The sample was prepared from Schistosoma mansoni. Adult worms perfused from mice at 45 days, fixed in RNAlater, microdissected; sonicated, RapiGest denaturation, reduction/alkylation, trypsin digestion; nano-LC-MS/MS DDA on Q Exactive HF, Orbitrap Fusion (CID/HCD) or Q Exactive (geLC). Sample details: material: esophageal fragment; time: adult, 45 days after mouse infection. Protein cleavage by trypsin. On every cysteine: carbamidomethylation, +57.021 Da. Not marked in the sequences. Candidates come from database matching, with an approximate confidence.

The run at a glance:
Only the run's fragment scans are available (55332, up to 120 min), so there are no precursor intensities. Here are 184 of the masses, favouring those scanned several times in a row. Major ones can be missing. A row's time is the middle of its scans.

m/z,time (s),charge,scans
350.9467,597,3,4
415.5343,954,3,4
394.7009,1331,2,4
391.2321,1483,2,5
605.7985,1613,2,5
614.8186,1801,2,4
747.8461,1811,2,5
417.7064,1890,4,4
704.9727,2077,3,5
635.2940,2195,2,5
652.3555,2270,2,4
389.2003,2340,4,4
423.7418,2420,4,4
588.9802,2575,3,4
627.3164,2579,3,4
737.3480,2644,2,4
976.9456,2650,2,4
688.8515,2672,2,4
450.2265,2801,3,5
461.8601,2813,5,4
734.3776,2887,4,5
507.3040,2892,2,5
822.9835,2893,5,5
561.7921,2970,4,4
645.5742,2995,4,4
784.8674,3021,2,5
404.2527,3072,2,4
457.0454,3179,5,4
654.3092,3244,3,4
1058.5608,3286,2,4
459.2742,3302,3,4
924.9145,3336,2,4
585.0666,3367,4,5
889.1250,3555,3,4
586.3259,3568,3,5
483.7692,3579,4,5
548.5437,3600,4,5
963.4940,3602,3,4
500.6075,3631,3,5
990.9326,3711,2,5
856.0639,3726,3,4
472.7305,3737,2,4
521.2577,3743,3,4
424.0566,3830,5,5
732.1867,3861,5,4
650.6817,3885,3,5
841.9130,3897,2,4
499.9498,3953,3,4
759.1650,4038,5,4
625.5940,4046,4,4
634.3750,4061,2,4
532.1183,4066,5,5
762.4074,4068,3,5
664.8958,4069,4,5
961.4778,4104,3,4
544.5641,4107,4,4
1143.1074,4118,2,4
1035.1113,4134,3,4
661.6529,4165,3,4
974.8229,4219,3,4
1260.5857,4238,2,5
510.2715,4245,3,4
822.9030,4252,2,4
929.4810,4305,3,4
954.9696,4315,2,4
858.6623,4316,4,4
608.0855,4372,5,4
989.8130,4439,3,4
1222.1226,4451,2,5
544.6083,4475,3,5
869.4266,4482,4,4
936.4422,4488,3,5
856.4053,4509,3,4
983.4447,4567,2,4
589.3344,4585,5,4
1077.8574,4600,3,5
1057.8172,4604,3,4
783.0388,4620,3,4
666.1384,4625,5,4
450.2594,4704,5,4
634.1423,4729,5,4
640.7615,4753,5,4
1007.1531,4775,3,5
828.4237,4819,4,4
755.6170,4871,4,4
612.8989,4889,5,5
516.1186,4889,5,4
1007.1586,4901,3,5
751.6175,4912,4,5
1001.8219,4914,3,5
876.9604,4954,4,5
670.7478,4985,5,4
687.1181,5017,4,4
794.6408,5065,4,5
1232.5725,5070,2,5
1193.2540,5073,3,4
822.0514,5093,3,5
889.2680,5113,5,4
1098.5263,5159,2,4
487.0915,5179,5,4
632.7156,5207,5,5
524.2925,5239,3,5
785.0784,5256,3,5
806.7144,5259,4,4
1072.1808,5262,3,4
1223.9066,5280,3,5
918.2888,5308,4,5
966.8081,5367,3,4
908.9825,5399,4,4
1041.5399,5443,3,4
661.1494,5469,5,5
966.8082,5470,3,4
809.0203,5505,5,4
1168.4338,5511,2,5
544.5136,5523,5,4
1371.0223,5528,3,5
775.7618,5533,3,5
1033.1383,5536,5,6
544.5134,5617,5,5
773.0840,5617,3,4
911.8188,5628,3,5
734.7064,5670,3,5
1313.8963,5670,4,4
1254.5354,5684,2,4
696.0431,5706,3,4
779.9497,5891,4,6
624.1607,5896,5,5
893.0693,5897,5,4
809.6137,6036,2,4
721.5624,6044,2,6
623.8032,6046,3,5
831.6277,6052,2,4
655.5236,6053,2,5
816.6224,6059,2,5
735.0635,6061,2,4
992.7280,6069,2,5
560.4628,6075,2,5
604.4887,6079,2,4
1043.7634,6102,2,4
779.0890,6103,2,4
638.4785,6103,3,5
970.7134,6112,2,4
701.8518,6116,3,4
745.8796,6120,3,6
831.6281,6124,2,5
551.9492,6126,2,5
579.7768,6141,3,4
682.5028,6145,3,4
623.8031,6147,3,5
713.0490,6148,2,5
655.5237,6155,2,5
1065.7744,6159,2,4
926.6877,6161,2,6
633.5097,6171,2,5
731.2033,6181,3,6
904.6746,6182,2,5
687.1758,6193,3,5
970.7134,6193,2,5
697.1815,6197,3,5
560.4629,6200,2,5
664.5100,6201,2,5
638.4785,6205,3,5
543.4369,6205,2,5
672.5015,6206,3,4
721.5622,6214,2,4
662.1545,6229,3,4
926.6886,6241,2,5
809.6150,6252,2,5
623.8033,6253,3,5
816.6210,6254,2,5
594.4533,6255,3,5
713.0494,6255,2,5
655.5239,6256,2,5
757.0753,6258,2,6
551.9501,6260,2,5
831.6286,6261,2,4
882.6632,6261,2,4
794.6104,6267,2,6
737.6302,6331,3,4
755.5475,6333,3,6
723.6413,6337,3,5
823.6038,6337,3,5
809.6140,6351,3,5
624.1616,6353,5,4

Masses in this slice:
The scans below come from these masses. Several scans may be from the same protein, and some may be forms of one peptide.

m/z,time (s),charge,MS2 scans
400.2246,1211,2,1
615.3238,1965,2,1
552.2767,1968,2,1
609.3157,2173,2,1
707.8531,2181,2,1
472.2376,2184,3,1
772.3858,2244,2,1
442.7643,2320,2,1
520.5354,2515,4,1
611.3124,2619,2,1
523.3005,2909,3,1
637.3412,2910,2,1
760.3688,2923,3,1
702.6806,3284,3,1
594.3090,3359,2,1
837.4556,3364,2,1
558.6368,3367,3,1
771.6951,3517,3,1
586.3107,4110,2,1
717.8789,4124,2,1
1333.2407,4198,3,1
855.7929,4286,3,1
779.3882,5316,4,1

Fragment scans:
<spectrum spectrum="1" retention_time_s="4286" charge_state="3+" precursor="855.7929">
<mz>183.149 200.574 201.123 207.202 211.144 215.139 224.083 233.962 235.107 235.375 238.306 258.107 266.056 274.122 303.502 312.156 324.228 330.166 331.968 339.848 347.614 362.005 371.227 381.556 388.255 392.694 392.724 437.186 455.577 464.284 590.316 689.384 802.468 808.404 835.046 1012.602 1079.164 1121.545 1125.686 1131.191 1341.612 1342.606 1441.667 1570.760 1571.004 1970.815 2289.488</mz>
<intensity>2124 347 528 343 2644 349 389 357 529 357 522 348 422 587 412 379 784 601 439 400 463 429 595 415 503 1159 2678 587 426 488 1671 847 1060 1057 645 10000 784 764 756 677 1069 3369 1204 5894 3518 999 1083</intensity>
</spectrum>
Proposed sequence: LGVFSVHNADDGEVLPLIVSDQLK (0.90)
Protein: 1-phosphatidylinositol 4-kinase (A0A5K4ER66)
Peak labels: 388.26 [y3] | 590.32 [y5] | 689.38 [y6] | 802.47 [y7] | 1012.60 [y9] | 1125.69 [y10] | 1341.61 [b13] | 371.23 [y3-17] | 324.23 [int LPL]

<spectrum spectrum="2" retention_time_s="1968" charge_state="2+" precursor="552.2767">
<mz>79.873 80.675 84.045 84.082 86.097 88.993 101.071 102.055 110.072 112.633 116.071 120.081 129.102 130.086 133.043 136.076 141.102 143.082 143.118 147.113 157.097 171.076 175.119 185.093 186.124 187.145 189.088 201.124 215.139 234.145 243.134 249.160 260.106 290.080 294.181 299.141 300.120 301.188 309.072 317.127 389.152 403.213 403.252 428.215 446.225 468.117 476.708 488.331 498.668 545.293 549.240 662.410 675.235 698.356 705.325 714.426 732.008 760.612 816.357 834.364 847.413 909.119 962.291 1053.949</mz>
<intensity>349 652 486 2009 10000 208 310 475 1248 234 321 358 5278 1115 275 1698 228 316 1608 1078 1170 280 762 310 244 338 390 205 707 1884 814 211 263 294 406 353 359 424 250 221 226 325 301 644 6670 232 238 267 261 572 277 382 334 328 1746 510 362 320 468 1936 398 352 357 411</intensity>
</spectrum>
Proposed sequence: GVIECVPDSK (0.99)
Protein: 1-phosphatidylinositol 4-kinase (A0A5K4ER66)
Peak labels: 147.11 [y1] | 234.15 [y2] | 446.23 [y4] | 545.29 [y5] | 705.33 [y6] | 834.36 [y7] | 157.10 [b2] | 130.09 [y1-17] | 428.22 [y4-18] | 816.36 [y7-18] | 129.10 [a2] | 215.14 [int IE-28] | 243.13 [int IE] | 260.11 [int CV] | 290.08 [int EC] | 300.12 [int PDS] | 389.15 [int ECV] | 84.05 [imm. E-18] | 84.08 [imm. K-17] | 86.10 [imm. L/I] | 102.06 [imm. E] | 133.04 [imm. C(cam)]

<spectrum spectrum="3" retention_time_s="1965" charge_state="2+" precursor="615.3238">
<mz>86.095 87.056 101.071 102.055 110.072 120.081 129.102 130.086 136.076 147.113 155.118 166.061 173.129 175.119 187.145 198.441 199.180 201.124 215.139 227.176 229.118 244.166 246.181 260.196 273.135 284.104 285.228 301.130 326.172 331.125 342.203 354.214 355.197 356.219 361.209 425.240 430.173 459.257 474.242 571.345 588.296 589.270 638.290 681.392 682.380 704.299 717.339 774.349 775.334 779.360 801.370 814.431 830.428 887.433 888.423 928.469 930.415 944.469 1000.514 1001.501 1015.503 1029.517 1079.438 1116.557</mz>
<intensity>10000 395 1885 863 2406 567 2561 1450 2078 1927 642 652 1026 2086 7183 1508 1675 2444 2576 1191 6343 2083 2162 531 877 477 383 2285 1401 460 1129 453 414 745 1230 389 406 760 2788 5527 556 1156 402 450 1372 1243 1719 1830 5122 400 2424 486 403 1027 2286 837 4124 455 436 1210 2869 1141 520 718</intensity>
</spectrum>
Proposed sequence: TLANLEESQPK (0.99)
Protein: 1-phosphatidylinositol 4-kinase (A0A5K4ER66)
Peak labels: 147.11 [y1] | 244.17 [y2] | 459.26 [y4] | 588.30 [y5] | 717.34 [y6] | 830.43 [y7] | 944.47 [y8] | 1015.50 [y9] | 215.14 [b2] | 129.10 [y1-18] | 130.09 [y1-17] | 354.21 [y3-18] | 355.20 [y3-17] | 187.15 [a2] | 86.10 [imm. L/I] | 87.06 [imm. N] | 101.07 [imm. Q] | 102.06 [imm. E]

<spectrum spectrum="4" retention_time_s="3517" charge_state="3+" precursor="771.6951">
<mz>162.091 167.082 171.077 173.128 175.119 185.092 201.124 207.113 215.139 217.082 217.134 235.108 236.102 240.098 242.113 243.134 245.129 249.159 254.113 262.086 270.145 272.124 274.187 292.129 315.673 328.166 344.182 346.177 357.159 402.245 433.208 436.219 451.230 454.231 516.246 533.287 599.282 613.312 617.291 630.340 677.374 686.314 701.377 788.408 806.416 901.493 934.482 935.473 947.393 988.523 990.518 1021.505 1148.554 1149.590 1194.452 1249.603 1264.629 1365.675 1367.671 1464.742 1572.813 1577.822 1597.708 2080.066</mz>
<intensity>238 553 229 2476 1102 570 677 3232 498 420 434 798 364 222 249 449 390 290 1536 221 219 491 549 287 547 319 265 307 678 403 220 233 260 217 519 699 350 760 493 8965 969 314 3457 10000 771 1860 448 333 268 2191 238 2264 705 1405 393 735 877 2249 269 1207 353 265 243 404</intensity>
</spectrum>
Proposed sequence: SLPSSPFTSCTCSLSAPMQVR (0.99)
Protein: Cytochrome b-c1 complex subunit Rieske, mitochondrial (G4VNI0)
Peak labels: 175.12 [y1] | 274.19 [y2] | 402.25 [y3] | 533.29 [y4] | 630.34 [y5] | 315.67 [y5^2+] | 701.38 [y6] | 788.41 [y7] | 901.49 [y8] | 988.52 [y9] | 1148.55 [y10] | 1249.60 [y11] | 1597.71 [y14] | 201.12 [b2] | 613.31 [y5-17] | 454.23 [b5-18] | 173.13 [a2] | 167.08 [int PS-18] | 185.09 [int PS] | 217.13 [int PF-28] | 245.13 [int PF] | 254.11 [int PSS-18] | 262.09 [int CT] | 272.12 [int PSS] | 328.17 [int PFT-18] | 346.18 [int PFT] | 357.16 [int PMQ] | 433.21 [int SPFT] | 516.25 [int PSSPF] | 617.29 [int PSSPFT]
Likely also present: SFGTTLEIVTDKSQEGAQFVR (3+), giving 235.11 [b2] | 292.13 [b3] | 677.37 [y6] | 806.42 [y7] | 1021.51 [y9] | 1264.63 [y11] | 1365.68 [y12] | 1464.74 [y13] | 1577.82 [y14]

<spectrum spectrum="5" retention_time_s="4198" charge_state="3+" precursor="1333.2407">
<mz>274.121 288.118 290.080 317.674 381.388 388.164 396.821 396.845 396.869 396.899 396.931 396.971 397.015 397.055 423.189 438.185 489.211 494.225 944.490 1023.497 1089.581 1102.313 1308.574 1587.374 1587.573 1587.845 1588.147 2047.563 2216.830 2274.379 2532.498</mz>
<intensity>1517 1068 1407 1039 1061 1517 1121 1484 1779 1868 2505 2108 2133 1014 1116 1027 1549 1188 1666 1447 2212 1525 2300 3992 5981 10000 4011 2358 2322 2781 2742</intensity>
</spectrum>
Proposed sequence: no reliable match

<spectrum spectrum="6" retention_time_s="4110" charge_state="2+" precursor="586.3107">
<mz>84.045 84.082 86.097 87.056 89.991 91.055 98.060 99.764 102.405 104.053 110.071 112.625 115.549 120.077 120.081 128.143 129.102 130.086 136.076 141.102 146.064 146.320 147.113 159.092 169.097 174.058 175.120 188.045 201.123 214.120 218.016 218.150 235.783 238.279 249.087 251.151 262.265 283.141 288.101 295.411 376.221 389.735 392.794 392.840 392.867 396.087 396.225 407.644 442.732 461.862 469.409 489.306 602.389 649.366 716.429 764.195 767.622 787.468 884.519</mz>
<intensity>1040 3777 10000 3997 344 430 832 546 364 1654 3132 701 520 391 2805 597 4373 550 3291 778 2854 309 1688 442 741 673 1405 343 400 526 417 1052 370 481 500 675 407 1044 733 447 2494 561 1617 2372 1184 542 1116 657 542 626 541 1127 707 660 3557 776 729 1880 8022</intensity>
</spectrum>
Proposed sequence: (+42.01)-MNPANLLSAAK (0.99)
Protein: Synaptogyrin (G4VMD6)
Peak labels: 147.11 [y1] | 218.15 [y2] | 376.22 [y4] | 489.31 [y5] | 602.39 [y6] | 716.43 [y7] | 787.47 [y8] | 884.52 [y9] | 174.06 [b1] | 288.10 [b2] | 129.10 [y1-18] | 130.09 [y1-17] | 201.12 [y2-17] | 146.06 [a1] | 141.10 [int PA-28] | 169.10 [int PA] | 283.14 [int NPA] | 396.23 [int PANL] | 84.08 [imm. K-17] | 86.10 [imm. L/I] | 87.06 [imm. N] | 104.05 [imm. M]

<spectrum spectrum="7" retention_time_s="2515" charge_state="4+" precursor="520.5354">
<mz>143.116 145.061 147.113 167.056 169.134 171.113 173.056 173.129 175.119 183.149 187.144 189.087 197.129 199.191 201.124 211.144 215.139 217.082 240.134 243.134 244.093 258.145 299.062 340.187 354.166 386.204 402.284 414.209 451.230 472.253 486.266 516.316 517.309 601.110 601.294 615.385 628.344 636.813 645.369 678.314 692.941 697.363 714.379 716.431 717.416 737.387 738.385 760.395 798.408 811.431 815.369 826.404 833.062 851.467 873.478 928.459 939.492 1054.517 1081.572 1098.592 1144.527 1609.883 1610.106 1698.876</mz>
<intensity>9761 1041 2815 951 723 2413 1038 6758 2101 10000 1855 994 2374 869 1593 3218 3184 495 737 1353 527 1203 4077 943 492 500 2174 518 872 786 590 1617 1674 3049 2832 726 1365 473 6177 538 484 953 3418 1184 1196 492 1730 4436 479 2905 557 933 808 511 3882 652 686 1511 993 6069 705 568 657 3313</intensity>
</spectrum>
Proposed sequence: AVPLESLRDPQLDQDRVK (0.99)
Protein: Cytochrome b-c1 complex subunit Rieske, mitochondrial (G4VNI0)
Peak labels: 147.11 [y1] | 402.28 [y3] | 517.31 [y4] | 645.37 [y5] | 760.40 [y6] | 873.48 [y7] | 1098.59 [y9] | 1698.88 [y14] | 171.11 [b2] | 628.34 [y5-17] | 1081.57 [y9-17] | 143.12 [a2] | 340.19 [int PLE] | 472.25 [int SLRD] | 486.27 [int ESLR]

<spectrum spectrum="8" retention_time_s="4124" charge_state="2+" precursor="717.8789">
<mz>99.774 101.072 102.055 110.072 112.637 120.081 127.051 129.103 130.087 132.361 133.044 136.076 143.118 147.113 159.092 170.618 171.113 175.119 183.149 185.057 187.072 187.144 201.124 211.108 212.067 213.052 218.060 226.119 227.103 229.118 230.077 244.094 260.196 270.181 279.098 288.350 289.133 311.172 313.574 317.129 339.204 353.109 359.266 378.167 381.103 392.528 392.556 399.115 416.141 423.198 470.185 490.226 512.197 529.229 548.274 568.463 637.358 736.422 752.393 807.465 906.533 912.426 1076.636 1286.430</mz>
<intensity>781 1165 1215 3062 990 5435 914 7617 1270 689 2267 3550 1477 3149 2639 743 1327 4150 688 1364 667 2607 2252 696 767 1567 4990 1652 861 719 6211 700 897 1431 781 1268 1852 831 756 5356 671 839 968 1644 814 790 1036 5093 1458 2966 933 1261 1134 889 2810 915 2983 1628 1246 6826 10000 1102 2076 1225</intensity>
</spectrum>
Proposed sequence: DNEGIVAVYDVLK (0.99)
Protein: WD_REPEATS_REGION domain-containing protein (A0A5K4FAL9)
Peak labels: 147.11 [y1] | 260.20 [y2] | 359.27 [y3] | 637.36 [y5] | 736.42 [y6] | 807.47 [y7] | 906.53 [y8] | 1076.64 [y10] | 230.08 [b2] | 416.14 [b4] | 529.23 [b5] | 129.10 [y1-18] | 130.09 [y1-17] | 212.07 [b2-18] | 213.05 [b2-17] | 399.12 [b4-17] | 512.20 [b5-17] | 270.18 [int GIV] | 378.17 [int VYD] | 102.06 [imm. E] | 136.08 [imm. Y]

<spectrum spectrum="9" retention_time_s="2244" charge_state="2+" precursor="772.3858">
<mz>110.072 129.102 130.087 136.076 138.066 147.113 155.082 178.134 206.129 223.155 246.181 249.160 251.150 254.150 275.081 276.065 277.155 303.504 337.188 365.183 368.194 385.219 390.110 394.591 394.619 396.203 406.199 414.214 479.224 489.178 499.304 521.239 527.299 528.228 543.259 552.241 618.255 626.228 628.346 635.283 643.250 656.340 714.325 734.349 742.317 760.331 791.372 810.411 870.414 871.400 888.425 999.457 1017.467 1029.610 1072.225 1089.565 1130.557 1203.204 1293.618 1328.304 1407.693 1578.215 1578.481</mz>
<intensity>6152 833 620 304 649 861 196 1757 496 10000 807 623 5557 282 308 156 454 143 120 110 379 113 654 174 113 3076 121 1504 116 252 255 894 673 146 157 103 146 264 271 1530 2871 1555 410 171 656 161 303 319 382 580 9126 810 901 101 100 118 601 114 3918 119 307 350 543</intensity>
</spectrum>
Proposed sequence: HIYLEPGVNCDVK (0.99)
Protein: Small ribosomal subunit protein uS10 (Q15EU0)
Peak labels: 147.11 [y1] | 246.18 [y2] | 521.24 [y4] | 635.28 [y5] | 734.35 [y6] | 791.37 [y7] | 888.43 [y8] | 1017.47 [y9] | 1130.56 [y10] | 1293.62 [y11] | 251.15 [b2] | 414.21 [b3] | 527.30 [b4] | 656.34 [b5] | 810.41 [b7] | 129.10 [y1-18] | 130.09 [y1-17] | 618.26 [y5-17] | 870.41 [y8-18] | 871.40 [y8-17] | 999.46 [y9-18] | 396.20 [b3-18] | 368.19 [b6-18^2+] | 223.16 [a2] | 499.30 [a4] | 628.35 [a5] | 155.08 [int PG] | 249.16 [int IY-28] | 254.15 [int PGV] | 275.08 [int NC] | 276.07 [int CD] | 277.16 [int IY] | 390.11 [int NCD] | 406.20 [int YLE] | 489.18 [int VNCD] | 528.23 [int PGVNC] | 643.25 [int PGVNCD] | 110.07 [imm. H] | 136.08 [imm. Y]

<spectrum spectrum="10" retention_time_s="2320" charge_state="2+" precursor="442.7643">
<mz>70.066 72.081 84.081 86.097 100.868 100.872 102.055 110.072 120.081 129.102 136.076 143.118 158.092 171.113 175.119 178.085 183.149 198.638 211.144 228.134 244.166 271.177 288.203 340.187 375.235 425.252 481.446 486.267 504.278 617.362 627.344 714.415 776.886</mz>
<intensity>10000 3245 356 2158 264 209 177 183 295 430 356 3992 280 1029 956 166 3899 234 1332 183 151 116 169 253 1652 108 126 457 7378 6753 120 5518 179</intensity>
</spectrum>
Proposed sequence: AVPLESLR (0.99)
Protein: Cytochrome b-c1 complex subunit Rieske, mitochondrial (G4VNI0)
Peak labels: 175.12 [y1] | 288.20 [y2] | 375.24 [y3] | 504.28 [y4] | 617.36 [y5] | 714.42 [y6] | 171.11 [b2] | 158.09 [y1-17] | 271.18 [y2-17] | 486.27 [y4-18] | 143.12 [a2] | 183.15 [int PL-28] | 211.14 [int PL] | 340.19 [int PLE] | 70.07 [imm. P] | 72.08 [imm. V] | 86.10 [imm. L/I] | 102.06 [imm. E]

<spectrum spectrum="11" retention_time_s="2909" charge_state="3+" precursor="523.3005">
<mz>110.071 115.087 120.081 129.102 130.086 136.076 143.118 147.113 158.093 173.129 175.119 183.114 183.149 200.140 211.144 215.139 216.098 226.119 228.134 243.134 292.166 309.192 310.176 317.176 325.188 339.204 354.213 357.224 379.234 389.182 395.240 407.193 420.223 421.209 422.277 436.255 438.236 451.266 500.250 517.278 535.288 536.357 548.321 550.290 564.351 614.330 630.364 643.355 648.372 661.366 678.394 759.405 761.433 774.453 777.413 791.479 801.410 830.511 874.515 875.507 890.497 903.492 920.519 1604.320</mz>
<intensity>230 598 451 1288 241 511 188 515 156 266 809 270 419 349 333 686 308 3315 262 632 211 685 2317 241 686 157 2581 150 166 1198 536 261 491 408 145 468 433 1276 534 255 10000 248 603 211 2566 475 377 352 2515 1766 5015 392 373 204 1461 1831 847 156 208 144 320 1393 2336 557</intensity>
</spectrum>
Proposed sequence: KGPAPLNLEIPQYK (0.99)
Protein: Cytochrome b-c1 complex subunit Rieske, mitochondrial (G4VNI0)
Peak labels: 147.11 [y1] | 310.18 [y2] | 438.24 [y3] | 535.29 [y4] | 648.37 [y5] | 777.41 [y6] | 890.50 [y7] | 643.36 [y11^2+] | 354.21 [b4] | 451.27 [b5] | 564.35 [b6] | 678.39 [b7] | 791.48 [b8] | 920.52 [b9] | 129.10 [y1-18] | 130.09 [y1-17] | 292.17 [y2-18] | 420.22 [y3-18] | 421.21 [y3-17] | 517.28 [y4-18] | 759.41 [y6-18] | 661.37 [b7-17] | 774.45 [b8-17] | 903.49 [b9-17] | 536.36 [a6] | 183.15 [int PL-28] | 200.14 [int LN-28] | 211.14 [int PL] | 215.14 [int LE-28] | 226.12 [int PQ] | 228.13 [int LN] | 243.13 [int LE] | 325.19 [int PLN] | 339.20 [int IPQ] | 379.23 [int PAPL] | 389.18 [int PQY] | 136.08 [imm. Y]

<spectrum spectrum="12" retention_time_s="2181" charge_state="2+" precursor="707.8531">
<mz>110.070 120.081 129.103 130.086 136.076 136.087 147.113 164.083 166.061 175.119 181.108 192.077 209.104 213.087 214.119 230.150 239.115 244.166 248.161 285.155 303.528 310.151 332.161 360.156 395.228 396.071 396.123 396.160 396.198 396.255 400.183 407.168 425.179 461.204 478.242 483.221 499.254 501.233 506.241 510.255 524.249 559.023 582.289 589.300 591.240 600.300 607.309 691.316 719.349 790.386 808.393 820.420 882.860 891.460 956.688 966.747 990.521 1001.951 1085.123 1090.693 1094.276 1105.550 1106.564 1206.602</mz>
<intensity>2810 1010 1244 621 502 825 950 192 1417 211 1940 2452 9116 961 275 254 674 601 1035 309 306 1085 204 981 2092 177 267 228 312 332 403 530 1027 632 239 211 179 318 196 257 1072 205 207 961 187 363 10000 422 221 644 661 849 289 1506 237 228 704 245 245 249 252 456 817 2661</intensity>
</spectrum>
Proposed sequence: AHTDVANVPDFTK (0.99)
Protein: Cytochrome b-c1 complex subunit Rieske, mitochondrial (G4VNI0)
Peak labels: 147.11 [y1] | 248.16 [y2] | 395.23 [y3] | 510.26 [y4] | 607.31 [y5] | 820.42 [y7] | 891.46 [y8] | 990.52 [y9] | 1105.55 [y10] | 1206.60 [y11] | 209.10 [b2] | 310.15 [b3] | 425.18 [b4] | 524.25 [b5] | 808.39 [b8] | 129.10 [y1-18] | 130.09 [y1-17] | 230.15 [y2-18] | 589.30 [y5-18] | 407.17 [b4-18] | 506.24 [b5-18] | 691.32 [b7-18] | 790.39 [b8-18] | 181.11 [a2] | 213.09 [int PD] | 214.12 [int NV] | 239.12 [int HT] | 285.16 [int VAN] | 360.16 [int PDF] | 400.18 [int DVAN] | 461.20 [int PDFT] | 110.07 [imm. H] | 120.08 [imm. F]

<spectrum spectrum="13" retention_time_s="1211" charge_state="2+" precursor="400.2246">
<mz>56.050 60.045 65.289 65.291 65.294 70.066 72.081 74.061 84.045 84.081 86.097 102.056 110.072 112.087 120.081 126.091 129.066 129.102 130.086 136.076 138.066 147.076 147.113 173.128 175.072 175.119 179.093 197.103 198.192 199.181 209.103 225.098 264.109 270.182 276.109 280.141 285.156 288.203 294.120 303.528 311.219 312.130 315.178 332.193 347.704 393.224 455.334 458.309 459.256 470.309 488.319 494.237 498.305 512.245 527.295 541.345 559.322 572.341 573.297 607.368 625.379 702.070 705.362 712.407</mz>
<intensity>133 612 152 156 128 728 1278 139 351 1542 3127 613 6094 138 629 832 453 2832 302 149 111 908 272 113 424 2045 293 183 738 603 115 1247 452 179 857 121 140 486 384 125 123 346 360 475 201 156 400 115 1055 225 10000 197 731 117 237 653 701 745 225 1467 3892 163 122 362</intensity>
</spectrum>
Proposed sequence: SSHSLLR (0.99)
Protein: Cytochrome b-c1 complex subunit Rieske, mitochondrial (G4VNI0)
Peak labels: 175.12 [y1] | 288.20 [y2] | 488.32 [y4] | 625.38 [y5] | 712.41 [y6] | 175.07 [b2] | 312.13 [b3] | 512.25 [b5] | 470.31 [y4-18] | 607.37 [y5-18] | 347.70 [y6-18^2+] | 294.12 [b3-18] | 494.24 [b5-18] | 60.05 [a1] | 147.08 [a2] | 197.10 [int SH-28] | 225.10 [int SH] | 86.10 [imm. L/I] | 110.07 [imm. H] | 112.09 [imm. R-17]

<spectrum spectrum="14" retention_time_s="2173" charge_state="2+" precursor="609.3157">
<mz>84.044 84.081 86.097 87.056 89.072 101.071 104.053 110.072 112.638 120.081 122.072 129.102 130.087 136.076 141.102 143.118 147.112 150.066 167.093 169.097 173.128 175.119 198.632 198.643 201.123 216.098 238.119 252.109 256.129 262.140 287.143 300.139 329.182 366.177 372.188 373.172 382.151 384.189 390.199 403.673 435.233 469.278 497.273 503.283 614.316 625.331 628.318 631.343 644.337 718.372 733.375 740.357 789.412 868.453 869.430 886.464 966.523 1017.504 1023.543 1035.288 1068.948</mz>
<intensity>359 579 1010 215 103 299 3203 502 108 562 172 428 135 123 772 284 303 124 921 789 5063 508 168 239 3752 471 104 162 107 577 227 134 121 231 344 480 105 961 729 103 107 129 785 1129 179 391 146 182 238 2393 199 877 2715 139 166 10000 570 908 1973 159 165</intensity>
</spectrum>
Proposed sequence: SLMPASQIQDK (0.99)
Protein: Putative zinc finger protein (A0A3Q0KMC4)
Peak labels: 147.11 [y1] | 262.14 [y2] | 390.20 [y3] | 503.28 [y4] | 631.34 [y5] | 718.37 [y6] | 789.41 [y7] | 886.46 [y8] | 1017.50 [y9] | 201.12 [b2] | 129.10 [y1-18] | 130.09 [y1-17] | 372.19 [y3-18] | 373.17 [y3-17] | 614.32 [y5-17] | 868.45 [y8-18] | 869.43 [y8-17] | 173.13 [a2] | 141.10 [int PA-28] | 169.10 [int PA] | 216.10 [int SQ] | 238.12 [int PAS-18] | 256.13 [int PAS] | 300.14 [int MPA] | 329.18 [int SQI] | 384.19 [int PASQ] | 497.27 [int PASQI] | 625.33 [int PASQIQ] | 84.04 [imm. Q-17] | 84.08 [imm. K-17] | 86.10 [imm. L/I] | 101.07 [imm. Q] | 104.05 [imm. M]

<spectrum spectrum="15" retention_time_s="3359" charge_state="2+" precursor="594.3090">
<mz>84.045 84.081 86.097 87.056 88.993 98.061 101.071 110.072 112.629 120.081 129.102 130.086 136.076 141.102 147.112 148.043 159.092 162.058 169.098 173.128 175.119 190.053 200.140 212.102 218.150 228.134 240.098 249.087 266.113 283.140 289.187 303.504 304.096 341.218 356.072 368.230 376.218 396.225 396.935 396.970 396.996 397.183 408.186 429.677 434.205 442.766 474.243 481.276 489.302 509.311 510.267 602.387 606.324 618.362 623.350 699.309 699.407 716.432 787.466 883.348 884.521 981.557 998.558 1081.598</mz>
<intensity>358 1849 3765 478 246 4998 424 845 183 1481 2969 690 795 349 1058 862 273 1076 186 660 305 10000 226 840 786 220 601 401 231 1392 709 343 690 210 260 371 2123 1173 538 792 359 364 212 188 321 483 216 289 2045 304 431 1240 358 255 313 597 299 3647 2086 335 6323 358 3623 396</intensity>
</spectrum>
Compared with scan 6, this peptide measures about 16.00 Da heavier. Recurring here: scan 6's y1, y2, y4, y5, y6, y7, y8 and y9. Shifted by that mass: scan 6's b1 to 190.05, b2 to 304.10.
Proposed sequence: (+42.01)-M(+15.99)NPANLLSAAK (0.99)
Protein: Synaptogyrin (G4VMD6)
Peak labels: 147.11 [y1] | 218.15 [y2] | 289.19 [y3] | 376.22 [y4] | 489.30 [y5] | 602.39 [y6] | 716.43 [y7] | 787.47 [y8] | 884.52 [y9] | 442.77 [y9^2+] | 998.56 [y10] | 190.05 [b1] | 304.10 [b2] | 699.31 [b6] | 129.10 [y1-18] | 130.09 [y1-17] | 200.14 [y2-18] | 699.41 [y7-17] | 240.10 [b2-64] | 408.19 [b4-64] | 162.06 [a1] | 141.10 [int PA-28] | 169.10 [int PA] | 212.10 [int NP] | 228.13 [int NL] | 283.14 [int NPA] | 341.22 [int NLL] | 396.23 [int PANL] | 397.18 [int NPAN] | 509.31 [int PANLL] | 84.08 [imm. K-17] | 86.10 [imm. L/I] | 87.06 [imm. N]

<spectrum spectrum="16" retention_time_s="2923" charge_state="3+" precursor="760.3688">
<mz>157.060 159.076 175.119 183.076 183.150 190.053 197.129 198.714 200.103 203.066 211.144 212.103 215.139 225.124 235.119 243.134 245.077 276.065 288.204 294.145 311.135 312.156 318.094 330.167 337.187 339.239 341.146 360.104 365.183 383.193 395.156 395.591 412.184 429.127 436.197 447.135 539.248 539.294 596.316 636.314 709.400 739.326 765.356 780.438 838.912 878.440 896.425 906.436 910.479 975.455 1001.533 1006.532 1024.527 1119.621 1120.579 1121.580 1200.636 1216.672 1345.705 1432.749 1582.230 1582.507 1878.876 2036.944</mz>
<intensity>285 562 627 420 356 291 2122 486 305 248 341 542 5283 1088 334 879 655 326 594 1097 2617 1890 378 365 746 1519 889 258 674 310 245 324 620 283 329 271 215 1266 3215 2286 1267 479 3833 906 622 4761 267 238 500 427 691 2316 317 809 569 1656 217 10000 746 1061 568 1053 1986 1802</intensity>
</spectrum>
Proposed sequence: ELSASDDESEPLKIESLCTR (0.90)
Protein: Putative zinc finger protein (A0A3Q0KMC4)
Peak labels: 175.12 [y1] | 436.20 [y3] | 636.31 [y5] | 765.36 [y6] | 878.44 [y7] | 1006.53 [y8] | 1119.62 [y9] | 1216.67 [y10] | 1345.71 [y11] | 1432.75 [y12] | 838.91 [y14^2+] | 896.43 [y15^2+] | 1878.88 [y16] | 975.46 [y17^2+] | 2036.94 [y18] | 243.13 [b2] | 330.17 [b3] | 225.12 [b2-18] | 312.16 [b3-18] | 383.19 [b4-18] | 215.14 [a2] | 159.08 [int SA] | 183.15 [int PL-28] | 203.07 [int SD] | 211.14 [int PL] | 245.08 [int DE] | 318.09 [int SDD] | 339.24 [int PLK] | 360.10 [int DDE] | 447.14 [int SDDE]

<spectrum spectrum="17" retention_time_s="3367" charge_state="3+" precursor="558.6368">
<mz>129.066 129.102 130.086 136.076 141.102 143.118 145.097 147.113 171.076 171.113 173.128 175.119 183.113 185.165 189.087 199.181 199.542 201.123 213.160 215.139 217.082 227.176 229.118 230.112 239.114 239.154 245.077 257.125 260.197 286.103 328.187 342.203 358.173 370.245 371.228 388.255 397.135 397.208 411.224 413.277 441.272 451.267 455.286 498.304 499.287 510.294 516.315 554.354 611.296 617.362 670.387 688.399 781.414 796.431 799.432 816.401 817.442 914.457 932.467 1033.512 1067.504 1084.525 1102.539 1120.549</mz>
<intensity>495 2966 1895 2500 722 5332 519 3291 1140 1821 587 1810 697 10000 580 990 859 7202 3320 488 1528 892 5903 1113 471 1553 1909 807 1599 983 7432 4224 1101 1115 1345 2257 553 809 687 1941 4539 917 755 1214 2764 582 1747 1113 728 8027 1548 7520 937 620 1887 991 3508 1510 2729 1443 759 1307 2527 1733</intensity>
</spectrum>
Proposed sequence: VIDLLSTDEATQQLK (0.99)
Protein: Small ribosomal subunit protein uS10 (Q15EU0)
Peak labels: 147.11 [y1] | 260.20 [y2] | 388.26 [y3] | 516.32 [y4] | 617.36 [y5] | 688.40 [y6] | 817.44 [y7] | 932.47 [y8] | 1033.51 [y9] | 1120.55 [y10] | 213.16 [b2] | 328.19 [b3] | 441.27 [b4] | 554.35 [b5] | 129.10 [y1-18] | 130.09 [y1-17] | 370.25 [y3-18] | 371.23 [y3-17] | 498.30 [y4-18] | 499.29 [y4-17] | 670.39 [y6-18] | 799.43 [y7-18] | 914.46 [y8-18] | 1102.54 [y10-18] | 185.17 [a2] | 413.28 [a4] | 171.08 [int ST-18] | 173.13 [int LS-28] | 183.11 [int LS-18] | 189.09 [int ST] | 199.18 [int LL-28] | 201.12 [int LS] | 217.08 [int TD] | 227.18 [int LL] | 229.12 [int ID] | 230.11 [int TQ] | 245.08 [int DE] | 257.13 [int QQ] | 342.20 [int IDL] | 358.17 [int TQQ] | 455.29 [int IDLL]

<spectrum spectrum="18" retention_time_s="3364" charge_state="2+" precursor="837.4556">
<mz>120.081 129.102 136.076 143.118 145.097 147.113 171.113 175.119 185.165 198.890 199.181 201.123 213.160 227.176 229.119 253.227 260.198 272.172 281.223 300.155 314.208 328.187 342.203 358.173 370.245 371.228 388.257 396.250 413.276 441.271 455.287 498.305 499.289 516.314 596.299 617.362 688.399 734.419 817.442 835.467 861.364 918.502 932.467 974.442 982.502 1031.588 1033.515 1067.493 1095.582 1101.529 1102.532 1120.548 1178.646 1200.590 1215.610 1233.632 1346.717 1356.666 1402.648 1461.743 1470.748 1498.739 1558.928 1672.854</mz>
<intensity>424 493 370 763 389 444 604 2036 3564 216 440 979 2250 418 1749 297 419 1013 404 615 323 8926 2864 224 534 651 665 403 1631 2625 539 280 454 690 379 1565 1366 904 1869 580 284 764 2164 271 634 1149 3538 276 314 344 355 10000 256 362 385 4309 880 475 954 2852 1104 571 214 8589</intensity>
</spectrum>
The same neutral mass as scan 17, at another charge and at about the same time. The peaks in common include that scan's y3, y4, y5, y6, y7, y8, y9 and y10.
Proposed sequence: VIDLLSTDEATQQLK (0.99)
Protein: Small ribosomal subunit protein uS10 (Q15EU0)
Peak labels: 147.11 [y1] | 260.20 [y2] | 388.26 [y3] | 516.31 [y4] | 617.36 [y5] | 688.40 [y6] | 817.44 [y7] | 932.47 [y8] | 1033.52 [y9] | 1120.55 [y10] | 1233.63 [y11] | 1346.72 [y12] | 1461.74 [y13] | 213.16 [b2] | 328.19 [b3] | 441.27 [b4] | 129.10 [y1-18] | 370.25 [y3-18] | 371.23 [y3-17] | 498.31 [y4-18] | 499.29 [y4-17] | 1102.53 [y10-18] | 185.17 [a2] | 413.28 [a4] | 199.18 [int LL-28] | 201.12 [int LS] | 227.18 [int LL] | 229.12 [int ID] | 314.21 [int LLS] | 342.20 [int IDL] | 358.17 [int TQQ] | 455.29 [int IDLL]

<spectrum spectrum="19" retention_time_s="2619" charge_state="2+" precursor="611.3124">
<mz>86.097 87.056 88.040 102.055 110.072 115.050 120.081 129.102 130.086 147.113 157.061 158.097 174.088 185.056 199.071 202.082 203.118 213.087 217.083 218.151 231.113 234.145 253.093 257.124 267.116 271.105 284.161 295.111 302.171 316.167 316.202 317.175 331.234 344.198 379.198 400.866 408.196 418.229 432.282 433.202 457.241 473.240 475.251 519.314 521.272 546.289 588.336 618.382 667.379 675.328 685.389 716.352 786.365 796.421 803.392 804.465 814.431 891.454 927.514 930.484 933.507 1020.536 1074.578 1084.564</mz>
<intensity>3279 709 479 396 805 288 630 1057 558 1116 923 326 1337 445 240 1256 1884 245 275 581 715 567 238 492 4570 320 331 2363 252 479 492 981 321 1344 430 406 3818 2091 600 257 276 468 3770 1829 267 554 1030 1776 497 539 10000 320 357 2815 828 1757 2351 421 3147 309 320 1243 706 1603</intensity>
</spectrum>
Proposed sequence: M(+15.99)FIEPLGPSSK (0.99)
Protein: Cytochrome b-c1 complex subunit Rieske, mitochondrial (G4VNI0)
Peak labels: 147.11 [y1] | 234.15 [y2] | 418.23 [y4] | 475.25 [y5] | 588.34 [y6] | 685.39 [y7] | 814.43 [y8] | 927.51 [y9] | 1074.58 [y10] | 295.11 [b2] | 408.20 [b3] | 129.10 [y1-18] | 130.09 [y1-17] | 457.24 [y5-18] | 667.38 [y7-18] | 796.42 [y8-18] | 231.11 [b2-64] | 344.20 [b3-64] | 473.24 [b4-64] | 267.12 [a2] | 86.10 [imm. L/I] | 102.06 [imm. E] | 120.08 [imm. F]

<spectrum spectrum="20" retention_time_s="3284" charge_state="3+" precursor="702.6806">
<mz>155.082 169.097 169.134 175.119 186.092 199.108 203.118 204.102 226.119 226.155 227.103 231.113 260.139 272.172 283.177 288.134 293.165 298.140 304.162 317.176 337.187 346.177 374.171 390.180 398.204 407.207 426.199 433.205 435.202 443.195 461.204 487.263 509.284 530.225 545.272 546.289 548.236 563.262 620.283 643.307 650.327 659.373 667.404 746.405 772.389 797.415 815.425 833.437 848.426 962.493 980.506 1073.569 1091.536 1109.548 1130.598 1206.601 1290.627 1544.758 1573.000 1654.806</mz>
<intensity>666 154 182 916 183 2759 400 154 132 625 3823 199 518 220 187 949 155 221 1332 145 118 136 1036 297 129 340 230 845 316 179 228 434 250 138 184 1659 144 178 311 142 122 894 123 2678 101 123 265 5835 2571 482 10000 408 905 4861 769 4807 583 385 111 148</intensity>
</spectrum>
Proposed sequence: MSVPSRATNSNNTILSEER (0.60)
Protein: E3 ubiquitin-protein ligase sina (SINA, Q86MW9), if the peptide is right
Peak labels: 175.12 [y1] | 304.16 [y2] | 433.21 [y3] | 746.41 [y6] | 407.21 [b8-17^2+]

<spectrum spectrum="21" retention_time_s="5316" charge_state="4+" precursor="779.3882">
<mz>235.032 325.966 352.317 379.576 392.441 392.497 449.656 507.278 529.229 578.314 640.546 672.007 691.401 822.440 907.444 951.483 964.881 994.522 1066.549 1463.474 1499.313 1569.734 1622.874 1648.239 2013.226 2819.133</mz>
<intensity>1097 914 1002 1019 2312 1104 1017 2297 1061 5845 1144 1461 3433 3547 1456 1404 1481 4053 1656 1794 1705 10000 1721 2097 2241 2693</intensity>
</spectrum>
Proposed sequence: AADTEIQRKIFSYTMM(+15.99)FATAMIATTSAK (0.30); else AADTEIQRKIFSYTM(+15.99)MFATAMIATTSAK (0.25)
The site of the modification is ambiguous.
Protein: Cytochrome b-c1 complex subunit Rieske, mitochondrial (G4VNI0), if the peptide is right
Peak labels for the leading candidate: 507.28 [y5] | 578.31 [y6] | 691.40 [y7] | 822.44 [y8] | 994.52 [y10]

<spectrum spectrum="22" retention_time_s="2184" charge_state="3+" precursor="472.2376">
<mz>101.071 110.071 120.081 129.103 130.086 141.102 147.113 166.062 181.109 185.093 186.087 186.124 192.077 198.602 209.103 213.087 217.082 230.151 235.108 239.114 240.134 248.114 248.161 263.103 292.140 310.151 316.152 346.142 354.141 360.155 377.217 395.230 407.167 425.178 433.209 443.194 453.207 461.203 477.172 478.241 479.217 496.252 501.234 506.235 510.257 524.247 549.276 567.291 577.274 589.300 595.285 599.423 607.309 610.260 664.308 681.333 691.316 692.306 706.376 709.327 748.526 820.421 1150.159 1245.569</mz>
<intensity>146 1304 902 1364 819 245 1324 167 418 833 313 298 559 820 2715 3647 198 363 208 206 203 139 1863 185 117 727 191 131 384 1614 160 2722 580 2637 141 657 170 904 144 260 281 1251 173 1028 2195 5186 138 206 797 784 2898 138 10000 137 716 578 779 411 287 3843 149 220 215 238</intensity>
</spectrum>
The same neutral mass as scan 12, at another charge and at about the same time. Recurring here: scan 12's b4, b5, y1, y2, y3, y4, y5 and y7.
Proposed sequence: AHTDVANVPDFTK (0.99)
Protein: Cytochrome b-c1 complex subunit Rieske, mitochondrial (G4VNI0)
Peak labels: 147.11 [y1] | 248.16 [y2] | 395.23 [y3] | 510.26 [y4] | 607.31 [y5] | 706.38 [y6] | 820.42 [y7] | 209.10 [b2] | 310.15 [b3] | 425.18 [b4] | 524.25 [b5] | 595.29 [b6] | 709.33 [b7] | 129.10 [y1-18] | 130.09 [y1-17] | 230.15 [y2-18] | 377.22 [y3-18] | 589.30 [y5-18] | 292.14 [b3-18] | 407.17 [b4-18] | 506.24 [b5-18] | 577.27 [b6-18] | 691.32 [b7-18] | 692.31 [b7-17] | 181.11 [a2] | 496.25 [a5] | 567.29 [a6] | 681.33 [a7] | 185.09 [int PD-28] | 186.09 [int AN] | 213.09 [int PD] | 217.08 [int TD] | 235.11 [int DF-28] | 239.11 [int HT] | 263.10 [int DF] | 316.15 [int TDV] | 354.14 [int HTD] | 360.16 [int PDF] | 453.21 [int HTDV] | 461.20 [int PDFT] | 110.07 [imm. H] | 120.08 [imm. F]

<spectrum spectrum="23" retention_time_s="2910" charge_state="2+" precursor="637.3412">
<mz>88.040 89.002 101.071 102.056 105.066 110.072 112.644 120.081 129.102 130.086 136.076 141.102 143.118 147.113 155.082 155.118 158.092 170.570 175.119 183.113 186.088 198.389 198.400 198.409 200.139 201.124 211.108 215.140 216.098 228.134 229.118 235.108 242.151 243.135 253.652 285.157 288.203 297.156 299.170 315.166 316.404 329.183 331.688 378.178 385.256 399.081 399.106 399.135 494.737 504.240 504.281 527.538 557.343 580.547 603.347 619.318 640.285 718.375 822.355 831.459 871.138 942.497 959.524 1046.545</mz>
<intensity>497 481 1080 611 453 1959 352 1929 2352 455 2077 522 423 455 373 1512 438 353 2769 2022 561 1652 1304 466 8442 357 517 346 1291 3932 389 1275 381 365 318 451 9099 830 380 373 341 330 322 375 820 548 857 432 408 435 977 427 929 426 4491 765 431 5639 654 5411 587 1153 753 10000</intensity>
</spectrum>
Proposed sequence: NLSQIDVTDIR (0.99)
Protein: 1-phosphatidylinositol 4-kinase (A0A5K4ER66)
Peak labels: 175.12 [y1] | 288.20 [y2] | 504.28 [y4] | 603.35 [y5] | 718.38 [y6] | 831.46 [y7] | 959.52 [y8] | 1046.55 [y9] | 228.13 [b2] | 315.17 [b3] | 158.09 [y1-17] | 942.50 [y8-17] | 211.11 [b2-17] | 297.16 [b3-18] | 200.14 [a2] | 183.11 [int LS-18] | 201.12 [int LS] | 216.10 [int SQ] | 229.12 [int ID] | 242.15 [int QI] | 329.18 [int LSQ] | 88.04 [imm. D] | 101.07 [imm. Q]

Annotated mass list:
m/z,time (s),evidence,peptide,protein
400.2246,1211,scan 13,SSHSLLR,"Cytochrome b-c1 complex subunit Rieske, mitochondrial (G4VNI0)"
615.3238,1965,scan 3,TLANLEESQPK,1-phosphatidylinositol 4-kinase (A0A5K4ER66)
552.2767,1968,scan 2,GVIECVPDSK,1-phosphatidylinositol 4-kinase (A0A5K4ER66)
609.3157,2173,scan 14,SLMPASQIQDK,Putative zinc finger protein (A0A3Q0KMC4)
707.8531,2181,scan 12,AHTDVANVPDFTK,"Cytochrome b-c1 complex subunit Rieske, mitochondrial (G4VNI0)"
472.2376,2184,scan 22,AHTDVANVPDFTK,"Cytochrome b-c1 complex subunit Rieske, mitochondrial (G4VNI0)"
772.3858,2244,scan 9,HIYLEPGVNCDVK,Small ribosomal subunit protein uS10 (Q15EU0)
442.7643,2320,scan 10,AVPLESLR,"Cytochrome b-c1 complex subunit Rieske, mitochondrial (G4VNI0)"
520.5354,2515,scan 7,AVPLESLRDPQLDQDRVK,"Cytochrome b-c1 complex subunit Rieske, mitochondrial (G4VNI0)"
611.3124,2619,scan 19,M(+15.99)FIEPLGPSSK,"Cytochrome b-c1 complex subunit Rieske, mitochondrial (G4VNI0)"
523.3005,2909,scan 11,KGPAPLNLEIPQYK,"Cytochrome b-c1 complex subunit Rieske, mitochondrial (G4VNI0)"
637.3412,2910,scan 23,NLSQIDVTDIR,1-phosphatidylinositol 4-kinase (A0A5K4ER66)
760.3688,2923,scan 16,ELSASDDESEPLKIESLCTR,Putative zinc finger protein (A0A3Q0KMC4)
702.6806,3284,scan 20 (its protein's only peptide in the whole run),MSVPSRATNSNNTILSEER (uncertain),"SINA, if the peptide is right (rests on one peptide)"
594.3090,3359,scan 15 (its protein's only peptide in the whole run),(+42.01)-M(+15.99)NPANLLSAAK,Synaptogyrin (G4VMD6) (rests on one peptide)
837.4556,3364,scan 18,VIDLLSTDEATQQLK,Small ribosomal subunit protein uS10 (Q15EU0)
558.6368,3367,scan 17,VIDLLSTDEATQQLK,Small ribosomal subunit protein uS10 (Q15EU0)
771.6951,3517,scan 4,SLPSSPFTSCTCSLSAPMQVR,"Cytochrome b-c1 complex subunit Rieske, mitochondrial (G4VNI0)"
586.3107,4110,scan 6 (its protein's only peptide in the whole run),(+42.01)-MNPANLLSAAK,Synaptogyrin (G4VMD6) (rests on one peptide)
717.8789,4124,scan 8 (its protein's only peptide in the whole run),DNEGIVAVYDVLK,WD_REPEATS_REGION domain-containing protein (A0A5K4FAL9) (rests on one peptide)
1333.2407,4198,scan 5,no label,-
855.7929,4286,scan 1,LGVFSVHNADDGEVLPLIVSDQLK,1-phosphatidylinositol 4-kinase (A0A5K4ER66)
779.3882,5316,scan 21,AADTEIQRKIFSYTMM(+15.99)FATAMIATTSAK (only a guess),"Cytochrome b-c1 complex subunit Rieske, mitochondrial (G4VNI0), if the peptide is right"

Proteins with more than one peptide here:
- Scans 1, 2, 3 and 23: 4 peptides of 1-phosphatidylinositol 4-kinase (A0A5K4ER66). These scans cover residues 1197-1207, 1528-1538, 1827-1850 and 2778-2787 of its 2986 residues.
- Scans 4, 7, 10, 11, 12, 13, 19 and 22: 7 peptides of Cytochrome b-c1 complex subunit Rieske, mitochondrial (G4VNI0). These scans cover residues 44-71, 73-85, 130-140, 184-201 and 247-260 of its 270 residues. Scan 21 may belong here too.
- Scans 9, 17 and 18: 2 peptides of Small ribosomal subunit protein uS10 (Q15EU0). These scans cover residues 85-112 of its 117 residues.
- Scans 14 and 16: 2 peptides of Putative zinc finger protein (A0A3Q0KMC4). These scans cover residues 4-23 and 59-69 of its 442 residues.